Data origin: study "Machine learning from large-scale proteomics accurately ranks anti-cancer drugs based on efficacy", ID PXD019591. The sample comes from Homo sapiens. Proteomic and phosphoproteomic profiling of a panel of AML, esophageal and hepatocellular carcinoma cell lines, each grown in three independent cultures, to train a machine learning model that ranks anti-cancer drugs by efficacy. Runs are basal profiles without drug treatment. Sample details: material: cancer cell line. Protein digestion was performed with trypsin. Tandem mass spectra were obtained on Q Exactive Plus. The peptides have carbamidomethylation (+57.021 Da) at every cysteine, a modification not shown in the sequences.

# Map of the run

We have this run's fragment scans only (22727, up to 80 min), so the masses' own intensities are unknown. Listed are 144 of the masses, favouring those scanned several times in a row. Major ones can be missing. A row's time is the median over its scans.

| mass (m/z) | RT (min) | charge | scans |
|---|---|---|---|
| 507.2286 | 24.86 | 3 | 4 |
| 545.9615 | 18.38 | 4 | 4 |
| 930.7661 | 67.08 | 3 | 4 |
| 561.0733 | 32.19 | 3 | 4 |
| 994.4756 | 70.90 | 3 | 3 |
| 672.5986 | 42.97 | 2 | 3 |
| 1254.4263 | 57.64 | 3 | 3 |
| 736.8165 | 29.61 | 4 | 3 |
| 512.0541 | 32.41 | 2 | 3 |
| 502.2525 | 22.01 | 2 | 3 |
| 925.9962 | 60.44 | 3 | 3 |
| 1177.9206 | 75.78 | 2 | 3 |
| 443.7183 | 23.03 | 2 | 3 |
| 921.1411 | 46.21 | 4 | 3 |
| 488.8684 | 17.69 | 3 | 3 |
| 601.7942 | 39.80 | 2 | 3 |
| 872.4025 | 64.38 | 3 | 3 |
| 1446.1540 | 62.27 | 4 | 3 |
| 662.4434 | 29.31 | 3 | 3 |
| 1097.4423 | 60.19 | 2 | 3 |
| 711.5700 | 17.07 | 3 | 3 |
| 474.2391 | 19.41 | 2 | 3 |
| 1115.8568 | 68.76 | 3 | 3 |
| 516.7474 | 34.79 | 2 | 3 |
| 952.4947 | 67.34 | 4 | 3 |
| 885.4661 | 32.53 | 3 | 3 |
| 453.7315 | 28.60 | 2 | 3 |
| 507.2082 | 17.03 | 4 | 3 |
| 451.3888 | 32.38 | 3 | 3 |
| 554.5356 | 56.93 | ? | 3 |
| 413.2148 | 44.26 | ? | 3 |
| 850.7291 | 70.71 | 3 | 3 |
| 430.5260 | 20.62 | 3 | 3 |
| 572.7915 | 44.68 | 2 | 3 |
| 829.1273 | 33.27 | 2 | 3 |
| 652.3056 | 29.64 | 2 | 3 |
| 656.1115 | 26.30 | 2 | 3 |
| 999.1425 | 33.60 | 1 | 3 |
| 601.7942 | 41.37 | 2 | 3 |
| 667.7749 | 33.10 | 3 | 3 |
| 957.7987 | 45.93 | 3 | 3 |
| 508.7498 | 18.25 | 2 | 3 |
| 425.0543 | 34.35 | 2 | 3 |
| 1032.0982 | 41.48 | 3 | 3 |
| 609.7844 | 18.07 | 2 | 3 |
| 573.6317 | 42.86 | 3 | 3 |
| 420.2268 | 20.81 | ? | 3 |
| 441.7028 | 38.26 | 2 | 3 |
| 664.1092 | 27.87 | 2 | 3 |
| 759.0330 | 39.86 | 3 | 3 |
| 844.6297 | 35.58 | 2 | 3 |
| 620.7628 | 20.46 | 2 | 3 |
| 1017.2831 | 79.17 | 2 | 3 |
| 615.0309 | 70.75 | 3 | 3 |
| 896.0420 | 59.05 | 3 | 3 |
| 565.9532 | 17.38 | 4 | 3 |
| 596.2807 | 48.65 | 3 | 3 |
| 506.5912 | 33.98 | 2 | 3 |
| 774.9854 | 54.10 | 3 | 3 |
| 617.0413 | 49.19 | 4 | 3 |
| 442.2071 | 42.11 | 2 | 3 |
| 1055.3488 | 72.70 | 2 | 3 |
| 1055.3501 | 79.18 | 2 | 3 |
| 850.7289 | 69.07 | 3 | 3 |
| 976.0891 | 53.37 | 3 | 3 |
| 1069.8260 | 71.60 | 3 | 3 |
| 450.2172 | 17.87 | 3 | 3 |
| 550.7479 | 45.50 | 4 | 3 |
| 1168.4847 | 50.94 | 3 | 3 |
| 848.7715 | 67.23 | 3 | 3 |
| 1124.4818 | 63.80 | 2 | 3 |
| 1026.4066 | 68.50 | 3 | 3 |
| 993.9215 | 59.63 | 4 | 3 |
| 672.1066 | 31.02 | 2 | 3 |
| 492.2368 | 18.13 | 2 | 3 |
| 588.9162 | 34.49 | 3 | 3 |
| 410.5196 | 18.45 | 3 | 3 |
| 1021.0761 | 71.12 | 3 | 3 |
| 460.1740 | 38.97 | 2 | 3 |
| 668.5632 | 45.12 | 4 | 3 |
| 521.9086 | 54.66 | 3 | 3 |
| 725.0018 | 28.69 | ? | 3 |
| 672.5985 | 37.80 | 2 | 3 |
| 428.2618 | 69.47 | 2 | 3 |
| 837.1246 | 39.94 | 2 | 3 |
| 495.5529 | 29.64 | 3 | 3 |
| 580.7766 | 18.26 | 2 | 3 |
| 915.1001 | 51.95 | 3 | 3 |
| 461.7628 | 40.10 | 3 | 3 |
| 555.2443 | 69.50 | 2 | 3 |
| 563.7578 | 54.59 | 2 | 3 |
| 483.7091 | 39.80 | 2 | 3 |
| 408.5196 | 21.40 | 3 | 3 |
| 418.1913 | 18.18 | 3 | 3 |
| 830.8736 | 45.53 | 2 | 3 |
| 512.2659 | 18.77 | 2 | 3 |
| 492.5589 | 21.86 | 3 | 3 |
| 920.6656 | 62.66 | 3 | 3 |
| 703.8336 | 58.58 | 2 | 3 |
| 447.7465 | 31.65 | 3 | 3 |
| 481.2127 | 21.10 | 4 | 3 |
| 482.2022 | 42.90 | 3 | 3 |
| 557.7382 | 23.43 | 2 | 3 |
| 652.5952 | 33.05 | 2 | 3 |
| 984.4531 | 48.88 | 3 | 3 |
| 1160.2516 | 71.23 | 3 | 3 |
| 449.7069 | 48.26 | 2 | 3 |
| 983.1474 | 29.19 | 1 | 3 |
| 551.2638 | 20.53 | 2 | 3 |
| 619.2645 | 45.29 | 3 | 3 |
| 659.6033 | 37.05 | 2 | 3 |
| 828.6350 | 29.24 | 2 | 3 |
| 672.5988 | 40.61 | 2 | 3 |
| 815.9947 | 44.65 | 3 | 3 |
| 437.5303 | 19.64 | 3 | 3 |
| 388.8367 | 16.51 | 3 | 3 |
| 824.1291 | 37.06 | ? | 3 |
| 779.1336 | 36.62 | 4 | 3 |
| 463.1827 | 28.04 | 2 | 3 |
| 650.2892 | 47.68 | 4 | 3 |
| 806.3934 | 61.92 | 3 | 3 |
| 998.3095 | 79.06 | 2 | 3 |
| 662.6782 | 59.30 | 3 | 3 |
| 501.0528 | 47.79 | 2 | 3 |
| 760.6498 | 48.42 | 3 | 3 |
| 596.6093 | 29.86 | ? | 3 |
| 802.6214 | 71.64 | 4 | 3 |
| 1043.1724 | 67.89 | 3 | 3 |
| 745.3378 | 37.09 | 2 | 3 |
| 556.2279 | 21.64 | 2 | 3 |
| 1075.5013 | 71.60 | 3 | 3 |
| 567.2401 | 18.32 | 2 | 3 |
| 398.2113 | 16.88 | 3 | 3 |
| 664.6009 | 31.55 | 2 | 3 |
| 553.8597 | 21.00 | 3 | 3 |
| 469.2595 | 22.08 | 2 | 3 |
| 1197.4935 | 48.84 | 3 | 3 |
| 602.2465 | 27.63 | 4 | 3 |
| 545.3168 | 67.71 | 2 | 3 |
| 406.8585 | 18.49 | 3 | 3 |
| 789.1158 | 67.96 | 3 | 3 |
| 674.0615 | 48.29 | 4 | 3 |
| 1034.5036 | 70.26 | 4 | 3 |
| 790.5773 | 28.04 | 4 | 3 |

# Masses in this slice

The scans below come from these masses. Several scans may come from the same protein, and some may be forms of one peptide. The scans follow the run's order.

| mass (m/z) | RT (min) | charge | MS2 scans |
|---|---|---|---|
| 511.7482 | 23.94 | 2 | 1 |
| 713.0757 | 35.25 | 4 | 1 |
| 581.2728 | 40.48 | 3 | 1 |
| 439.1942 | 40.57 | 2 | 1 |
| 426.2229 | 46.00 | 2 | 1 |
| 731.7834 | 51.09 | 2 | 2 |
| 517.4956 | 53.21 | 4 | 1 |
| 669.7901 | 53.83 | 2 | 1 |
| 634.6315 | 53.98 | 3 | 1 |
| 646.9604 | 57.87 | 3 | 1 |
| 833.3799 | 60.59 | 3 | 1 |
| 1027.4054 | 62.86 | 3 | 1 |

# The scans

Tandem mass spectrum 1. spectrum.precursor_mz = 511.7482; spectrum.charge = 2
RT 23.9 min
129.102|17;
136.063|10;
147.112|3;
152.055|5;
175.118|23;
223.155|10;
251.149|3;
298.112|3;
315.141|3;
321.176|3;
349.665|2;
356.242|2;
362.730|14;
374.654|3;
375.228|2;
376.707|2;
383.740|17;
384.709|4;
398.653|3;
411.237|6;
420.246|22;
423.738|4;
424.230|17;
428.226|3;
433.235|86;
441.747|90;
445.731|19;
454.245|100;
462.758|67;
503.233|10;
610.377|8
Interpreted peaks: no assignments
Proposed sequence: unknown

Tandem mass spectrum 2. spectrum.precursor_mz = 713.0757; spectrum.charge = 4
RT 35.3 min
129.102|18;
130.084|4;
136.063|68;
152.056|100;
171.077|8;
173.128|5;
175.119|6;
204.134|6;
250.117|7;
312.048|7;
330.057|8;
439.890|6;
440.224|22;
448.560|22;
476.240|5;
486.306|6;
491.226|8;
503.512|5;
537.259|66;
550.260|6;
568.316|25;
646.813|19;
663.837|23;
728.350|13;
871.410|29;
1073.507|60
Interpreted peaks: 204.13 = y_2 | 1073.51 = y_10 | 537.26 = y_10^2 | 440.22 = b_4 | 568.32 = b_5 | 129.10 = y_1-H2O | 130.08 = y_1-NH3 | 871.41 = y_8-H2O | 646.81 = b_13-H3PO4^2
Proposed sequence: DRAPKPPTDGSTS(+79.97)PTSTPSEDQEALGK - 40%; alternatively DRAPKPPTDGS(+79.97)TSPTSTPSEDQEALGK - 10%; alternatively DRAPKPPT(+79.97)DGSTSPTSTPSEDQEALGK - 5%
From: Lysine-specific demethylase 2B (KDM2B, Q8NHM5), if the peptide is right

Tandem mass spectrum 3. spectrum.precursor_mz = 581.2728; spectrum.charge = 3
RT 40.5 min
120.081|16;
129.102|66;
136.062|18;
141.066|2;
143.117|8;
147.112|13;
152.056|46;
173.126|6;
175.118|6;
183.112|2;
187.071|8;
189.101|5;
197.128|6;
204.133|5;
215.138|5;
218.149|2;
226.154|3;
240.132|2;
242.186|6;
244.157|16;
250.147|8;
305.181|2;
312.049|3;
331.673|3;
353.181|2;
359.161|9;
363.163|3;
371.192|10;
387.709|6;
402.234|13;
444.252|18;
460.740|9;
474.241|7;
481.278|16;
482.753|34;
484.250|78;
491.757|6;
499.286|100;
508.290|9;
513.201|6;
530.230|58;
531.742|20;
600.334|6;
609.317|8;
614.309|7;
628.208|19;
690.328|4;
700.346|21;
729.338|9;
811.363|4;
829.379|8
Interpreted peaks: 147.11 = y_1 | 218.15 = y_2 | 305.18 = y_3 | 402.23 = y_4 | 614.31 = y_6 | 729.34 = y_7 | 242.19 = b_2 | 499.29 = b_5 | 250.15 = b_5^2 | 600.33 = b_6 | 129.10 = y_1-H2O | 513.20 = y_9-H2O^2 | 481.28 = b_5-H2O | 353.18 = int. PPSA | 120.08 = imm. F
Proposed sequence: LKGEATVS(+79.97)FDDPPSAK - 95%
From: RNA-binding protein FUS (FUS, P35637)

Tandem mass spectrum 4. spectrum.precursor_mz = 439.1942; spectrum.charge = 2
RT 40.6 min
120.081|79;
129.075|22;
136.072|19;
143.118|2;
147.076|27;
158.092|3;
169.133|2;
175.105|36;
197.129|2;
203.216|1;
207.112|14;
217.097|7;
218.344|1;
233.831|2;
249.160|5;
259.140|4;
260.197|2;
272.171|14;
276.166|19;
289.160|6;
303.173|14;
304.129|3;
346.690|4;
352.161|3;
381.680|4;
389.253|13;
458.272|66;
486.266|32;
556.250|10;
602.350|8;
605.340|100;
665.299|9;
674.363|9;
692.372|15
Interpreted peaks: 276.17 = y_2 | 389.25 = y_3 | 556.25 = y_4 | 352.16 = y_5^2 | 158.09 = y_1-NH3 | 259.14 = y_2-NH3 | 458.27 = y_4-H3PO4 | 605.34 = y_5-H3PO4 | 303.17 = y_5-H3PO4^2 | 692.37 = y_6-H3PO4 | 346.69 = y_6-H3PO4^2 | 304.13 = b_3-H2O | 147.08 = a_2 | 120.08 = imm. F
Proposed sequence: SSFS(+79.97)ITR - 99%
From: Thyroid hormone receptor-associated protein 3 (THRAP3, Q9Y2W1)

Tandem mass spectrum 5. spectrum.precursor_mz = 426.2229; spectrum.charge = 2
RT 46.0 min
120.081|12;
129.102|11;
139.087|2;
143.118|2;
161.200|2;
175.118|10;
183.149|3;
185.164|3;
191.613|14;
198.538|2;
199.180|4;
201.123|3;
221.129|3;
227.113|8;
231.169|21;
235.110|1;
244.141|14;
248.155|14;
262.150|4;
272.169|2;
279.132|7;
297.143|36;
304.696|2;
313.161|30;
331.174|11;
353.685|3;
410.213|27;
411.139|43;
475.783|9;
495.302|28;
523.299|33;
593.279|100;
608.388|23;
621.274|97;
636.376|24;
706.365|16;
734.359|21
Interpreted peaks: no assignments
Proposed sequence: unassigned

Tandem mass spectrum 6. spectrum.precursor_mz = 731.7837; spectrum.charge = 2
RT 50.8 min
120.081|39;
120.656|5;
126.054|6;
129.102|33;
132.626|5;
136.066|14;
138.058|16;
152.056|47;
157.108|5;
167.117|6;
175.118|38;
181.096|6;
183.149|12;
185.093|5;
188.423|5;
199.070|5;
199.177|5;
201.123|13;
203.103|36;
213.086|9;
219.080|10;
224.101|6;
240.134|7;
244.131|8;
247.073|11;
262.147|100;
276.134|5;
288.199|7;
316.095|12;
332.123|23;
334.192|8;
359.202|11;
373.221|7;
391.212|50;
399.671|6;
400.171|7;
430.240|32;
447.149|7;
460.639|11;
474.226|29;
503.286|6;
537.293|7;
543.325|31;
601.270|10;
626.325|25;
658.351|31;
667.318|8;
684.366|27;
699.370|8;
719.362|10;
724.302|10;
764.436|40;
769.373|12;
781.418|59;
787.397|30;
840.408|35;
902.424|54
Interpreted peaks: 203.10 = y_2 | 359.20 = y_3 | 430.24 = y_4 | 543.33 = y_5 | 658.35 = y_6 | 787.40 = y_7 | 902.42 = y_8 | 247.07 = b_2 | 185.09 = y_2-H2O | 316.10 = b_3-H3PO4 | 219.08 = a_2 | 120.08 = imm. F
Proposed sequence: MDS(+79.97)FDEDLARPS - 99%
From: Thyroid hormone receptor-associated protein 3 (THRAP3, Q9Y2W1)

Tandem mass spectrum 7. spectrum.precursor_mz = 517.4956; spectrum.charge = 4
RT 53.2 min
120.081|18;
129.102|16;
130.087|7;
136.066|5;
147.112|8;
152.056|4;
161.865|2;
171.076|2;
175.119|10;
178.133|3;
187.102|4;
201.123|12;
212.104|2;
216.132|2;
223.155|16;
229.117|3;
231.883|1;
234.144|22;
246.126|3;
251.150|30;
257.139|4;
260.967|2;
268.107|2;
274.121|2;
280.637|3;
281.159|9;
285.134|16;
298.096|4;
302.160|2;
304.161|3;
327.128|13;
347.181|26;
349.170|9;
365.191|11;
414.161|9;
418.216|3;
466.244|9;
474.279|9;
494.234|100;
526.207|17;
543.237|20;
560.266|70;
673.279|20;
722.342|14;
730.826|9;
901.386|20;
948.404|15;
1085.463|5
Interpreted peaks: 147.11 = y_1 | 234.14 = y_2 | 349.17 = y_3 | 560.27 = y_5 | 280.64 = y_5^2 | 948.40 = y_8 | 1085.46 = y_9 | 543.24 = y_9^2 | 730.83 = y_12^2 | 251.15 = b_2 | 365.19 = b_3 | 494.23 = b_4 | 304.16 = b_5^2 | 722.34 = b_6 | 418.22 = b_7^2 | 129.10 = y_1-H2O | 130.09 = y_1-NH3 | 216.13 = y_2-H2O | 347.18 = b_3-H2O | 223.16 = a_2 | 201.12 = int. ID-CO | 212.10 = int. PN | 229.12 = int. ID | 246.13 = int. CI-CO | 257.14 = int. FH-CO | 274.12 = int. CI | 285.13 = int. FH | 298.10 = int. HC | 327.13 = int. DPN | 414.16 = int. PNDS | 526.21 = int. HCID | 120.08 = imm. F
Proposed sequence: HLNEIDLFHCIDPNDSK - 99%
From: Prostaglandin E synthase 3 (PTGES3, Q15185)

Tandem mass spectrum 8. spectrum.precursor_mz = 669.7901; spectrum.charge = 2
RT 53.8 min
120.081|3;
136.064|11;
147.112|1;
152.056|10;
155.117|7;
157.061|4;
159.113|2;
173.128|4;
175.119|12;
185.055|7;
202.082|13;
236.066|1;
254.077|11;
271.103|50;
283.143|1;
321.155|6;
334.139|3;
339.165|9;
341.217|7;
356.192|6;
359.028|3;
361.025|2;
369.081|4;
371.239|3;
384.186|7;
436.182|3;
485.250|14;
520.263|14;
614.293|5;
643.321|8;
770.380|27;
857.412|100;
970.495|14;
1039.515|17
Interpreted peaks: 175.12 = y_1 | 485.25 = y_3 | 614.29 = y_4 | 770.38 = y_6 | 857.41 = y_7 | 970.50 = y_8 | 202.08 = b_2 | 369.08 = b_3 | 321.16 = y_2-NH3 | 1039.52 = y_9-H3PO4 | 520.26 = y_9-H3PO4^2 | 185.06 = b_2-NH3 | 271.10 = b_3-H3PO4 | 384.19 = b_4-H3PO4 | 334.14 = int. GEF | 120.08 = imm. F
Proposed sequence: SNS(+79.97)ISVGEFYR - 99%
From: Leucine-rich repeat serine/threonine-protein kinase 2 (LRRK2, Q5S007)

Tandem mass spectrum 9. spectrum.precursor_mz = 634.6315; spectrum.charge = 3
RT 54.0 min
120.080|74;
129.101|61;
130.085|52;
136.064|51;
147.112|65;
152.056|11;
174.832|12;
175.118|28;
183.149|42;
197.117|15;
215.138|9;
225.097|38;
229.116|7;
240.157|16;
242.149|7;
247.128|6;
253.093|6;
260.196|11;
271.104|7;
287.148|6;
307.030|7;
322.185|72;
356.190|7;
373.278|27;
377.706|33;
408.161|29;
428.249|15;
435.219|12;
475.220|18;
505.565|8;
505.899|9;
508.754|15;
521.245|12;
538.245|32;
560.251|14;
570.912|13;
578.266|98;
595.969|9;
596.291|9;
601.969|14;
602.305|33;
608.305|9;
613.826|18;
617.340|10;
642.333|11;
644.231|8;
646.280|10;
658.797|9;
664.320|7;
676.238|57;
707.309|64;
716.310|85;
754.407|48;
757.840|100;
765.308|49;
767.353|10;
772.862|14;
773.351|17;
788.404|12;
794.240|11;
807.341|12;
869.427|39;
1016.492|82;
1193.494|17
Interpreted peaks: 147.11 = y_1 | 260.20 = y_2 | 373.28 = y_3 | 617.34 = y_5 | 754.41 = y_6 | 377.71 = y_6^2 | 869.43 = y_7 | 435.22 = y_7^2 | 1016.49 = y_8 | 508.75 = y_8^2 | 613.83 = y_10^2 | 642.33 = y_11^2 | 225.10 = b_2 | 676.24 = b_6 | 765.31 = b_13^2 | 129.10 = y_1-H2O | 130.09 = y_1-NH3 | 408.16 = b_4-H3PO4 | 521.25 = b_5-H3PO4 | 578.27 = b_6-H3PO4 | 788.40 = b_8-H3PO4 | 658.80 = b_12-H3PO4^2 | 716.31 = b_13-H3PO4^2 | 772.86 = b_14-H3PO4^2 | 601.97 = parent-H3PO4^3 | 229.12 = int. DL | 253.09 = int. DH | 120.08 = imm. F
Proposed sequence: HSNS(+79.97)LGPIFDHEDLLK - 95%
From: Leucine-rich repeat serine/threonine-protein kinase 2 (LRRK2, Q5S007)

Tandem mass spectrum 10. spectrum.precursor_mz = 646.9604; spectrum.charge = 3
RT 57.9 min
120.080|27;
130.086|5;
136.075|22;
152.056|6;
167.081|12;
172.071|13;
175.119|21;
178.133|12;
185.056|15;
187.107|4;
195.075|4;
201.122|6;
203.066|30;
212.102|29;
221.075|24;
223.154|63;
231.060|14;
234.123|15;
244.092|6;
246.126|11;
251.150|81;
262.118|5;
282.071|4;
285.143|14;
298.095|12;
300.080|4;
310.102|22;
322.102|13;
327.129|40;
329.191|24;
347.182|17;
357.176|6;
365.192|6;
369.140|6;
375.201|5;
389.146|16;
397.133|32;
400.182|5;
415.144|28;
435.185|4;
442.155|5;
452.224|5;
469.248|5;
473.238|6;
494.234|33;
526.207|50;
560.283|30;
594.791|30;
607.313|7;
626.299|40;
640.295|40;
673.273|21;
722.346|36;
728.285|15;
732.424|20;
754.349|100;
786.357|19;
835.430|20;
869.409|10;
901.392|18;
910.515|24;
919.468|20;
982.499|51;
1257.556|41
Relative to scan 7, the neutral mass is about 128.09 Da lighter. Recurring here: that scan's b_2, b_3, b_4 and b_6. Moved by the same mass: that scan's y_3 to 221.08 (y_2 here).
Interpreted peaks: 221.08 = y_2 | 901.39 = y_15^2 | 251.15 = b_2 | 365.19 = b_3 | 494.23 = b_4 | 607.31 = b_5 | 722.35 = b_6 | 835.43 = b_7 | 982.50 = b_8 | 560.28 = b_9^2 | 640.30 = b_10^2 | 754.35 = b_12^2 | 203.07 = y_2-H2O | 415.14 = y_4-NH3 | 347.18 = b_3-H2O | 223.15 = a_2 | 212.10 = int. PN | 244.09 = int. NE | 298.10 = int. HC | 327.13 = int. DPN | 357.18 = int. LNE | 389.15 = int. CID | 442.16 = int. DPND | 526.21 = int. HCID | 120.08 = imm. F
Proposed sequence: HLNEIDLFHCIDPNDS - 99%
From: Prostaglandin E synthase 3 (PTGES3, Q15185)

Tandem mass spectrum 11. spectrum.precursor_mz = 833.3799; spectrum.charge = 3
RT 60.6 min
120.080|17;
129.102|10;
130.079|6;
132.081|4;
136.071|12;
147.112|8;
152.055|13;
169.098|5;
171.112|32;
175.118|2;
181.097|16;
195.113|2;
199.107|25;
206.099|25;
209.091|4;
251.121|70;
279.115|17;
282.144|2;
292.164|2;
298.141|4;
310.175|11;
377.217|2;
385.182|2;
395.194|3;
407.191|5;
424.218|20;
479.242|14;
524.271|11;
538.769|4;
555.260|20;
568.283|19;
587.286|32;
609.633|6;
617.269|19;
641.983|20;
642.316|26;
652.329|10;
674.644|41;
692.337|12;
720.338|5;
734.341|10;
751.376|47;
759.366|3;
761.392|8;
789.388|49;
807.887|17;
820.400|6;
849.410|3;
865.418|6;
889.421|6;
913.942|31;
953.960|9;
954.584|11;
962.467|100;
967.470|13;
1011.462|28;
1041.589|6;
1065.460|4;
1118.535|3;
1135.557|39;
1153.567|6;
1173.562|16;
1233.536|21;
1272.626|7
Interpreted peaks: 147.11 = y_1 | 310.18 = y_2 | 424.22 = y_3 | 555.26 = y_4 | 751.38 = y_6 | 1233.54 = y_10 | 617.27 = y_10^2 | 1011.46 = y_17^2 | 279.12 = b_2 | 129.10 = y_1-H2O | 292.16 = y_2-H2O | 407.19 = y_3-NH3 | 820.40 = y_7-H3PO4 | 967.47 = y_8-H3PO4 | 1135.56 = y_10-H3PO4 | 568.28 = y_10-H3PO4^2 | 1272.63 = y_11-H3PO4 | 865.42 = y_15-H3PO4^2 | 913.94 = y_16-H3PO4^2 | 962.47 = y_17-H3PO4^2 | 251.12 = a_2 | 169.10 = int. PA | 171.11 = int. PT-CO | 181.10 = int. PT-H2O | 195.11 = int. PP | 199.11 = int. PT | 282.14 = int. PPS | 524.27 = int. PPSLE | 652.33 = int. PPSLEQ | 692.34 = int. PSLEQH | 120.08 = imm. F
Proposed sequence: MFPTPPSLEQHPAFS(+79.97)PVMNYK - 99%
From: Mediator of RNA polymerase II transcription subunit 13-like (MED13L, Q71F56)

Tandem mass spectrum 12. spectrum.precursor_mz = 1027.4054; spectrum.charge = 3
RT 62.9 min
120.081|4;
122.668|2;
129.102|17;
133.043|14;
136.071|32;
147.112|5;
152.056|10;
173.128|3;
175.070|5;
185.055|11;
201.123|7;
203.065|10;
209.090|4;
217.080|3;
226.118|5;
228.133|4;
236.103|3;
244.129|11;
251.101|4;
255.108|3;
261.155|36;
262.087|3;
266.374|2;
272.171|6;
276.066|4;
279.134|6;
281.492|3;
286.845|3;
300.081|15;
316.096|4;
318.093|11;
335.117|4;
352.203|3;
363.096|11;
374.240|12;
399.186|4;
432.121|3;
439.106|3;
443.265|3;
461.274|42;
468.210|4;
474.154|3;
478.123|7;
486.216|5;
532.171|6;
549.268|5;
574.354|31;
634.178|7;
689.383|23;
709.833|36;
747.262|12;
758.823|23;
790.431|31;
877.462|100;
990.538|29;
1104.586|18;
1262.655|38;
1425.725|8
Interpreted peaks: 147.11 = y_1 | 261.16 = y_2 | 374.24 = y_3 | 461.27 = y_4 | 574.35 = y_5 | 689.38 = y_6 | 790.43 = y_7 | 877.46 = y_8 | 990.54 = y_9 | 1104.59 = y_10 | 1262.66 = y_12 | 1425.73 = y_13 | 203.07 = b_2 | 318.09 = b_3 | 478.12 = b_4 | 129.10 = y_1-H2O | 244.13 = y_2-NH3 | 443.27 = y_4-H2O | 185.06 = b_2-H2O | 300.08 = b_3-H2O | 634.18 = b_6-H3PO4 | 747.26 = b_7-H3PO4 | 175.07 = a_2 | 173.13 = int. LS-CO | 201.12 = int. LS | 217.08 = int. SE | 228.13 = int. NL | 262.09 = int. CT | 276.07 = int. DC | 363.10 = int. SDC | 133.04 = imm. C(cam)
Proposed sequence: DSDCSS(+79.97)LCTSESMDYGTNLSTDLSLNK - 45%; alternatively DSDCS(+79.97)SLCTSESMDYGTNLSTDLSLNK - 20%; alternatively DSDCSSLCTSES(+79.97)MDYGTNLSTDLSLNK - 15%; alternatively DSDCSSLCTS(+79.97)ESMDYGTNLSTDLSLNK - 10%
From: Serine/threonine-protein kinase 10 (STK10, O94804)

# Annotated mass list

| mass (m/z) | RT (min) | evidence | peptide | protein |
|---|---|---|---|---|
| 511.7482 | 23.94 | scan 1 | not assigned | - |
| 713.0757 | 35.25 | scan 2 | DRAPKPPTDGSTS(+79.97)PTSTPSEDQEALGK (only a guess) | KDM2B, if the peptide is right |
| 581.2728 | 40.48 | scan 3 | LKGEATVS(+79.97)FDDPPSAK | FUS |
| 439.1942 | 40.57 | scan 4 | SSFS(+79.97)ITR | THRAP3 |
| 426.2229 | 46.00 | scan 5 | not assigned | - |
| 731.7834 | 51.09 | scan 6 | MDS(+79.97)FDEDLARPS | THRAP3 |
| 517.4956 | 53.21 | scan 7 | HLNEIDLFHCIDPNDSK | PTGES3 |
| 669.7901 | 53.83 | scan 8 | SNS(+79.97)ISVGEFYR | LRRK2 |
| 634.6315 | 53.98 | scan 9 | HSNS(+79.97)LGPIFDHEDLLK | LRRK2 |
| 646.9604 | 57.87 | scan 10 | HLNEIDLFHCIDPNDS | PTGES3 |
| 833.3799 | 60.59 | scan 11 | MFPTPPSLEQHPAFS(+79.97)PVMNYK | MED13L |
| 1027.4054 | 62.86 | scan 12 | DSDCSS(+79.97)LCTSESMDYGTNLSTDLSLNK (site uncertain) | STK10 |

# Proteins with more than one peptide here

- Scans 4 and 6: 2 peptides of Thyroid hormone receptor-associated protein 3 (THRAP3, Q9Y2W1). These scans cover residues 559-565 and 573-584 of its 955 residues.
- Scans 7 and 10: 2 peptides of Prostaglandin E synthase 3 (PTGES3, Q15185). These scans cover residues 49-65 of its 160 residues.
- Scans 8 and 9: 2 peptides of Leucine-rich repeat serine/threonine-protein kinase 2 (LRRK2, Q5S007). These scans cover residues 908-918 and 932-947 of its 2527 residues.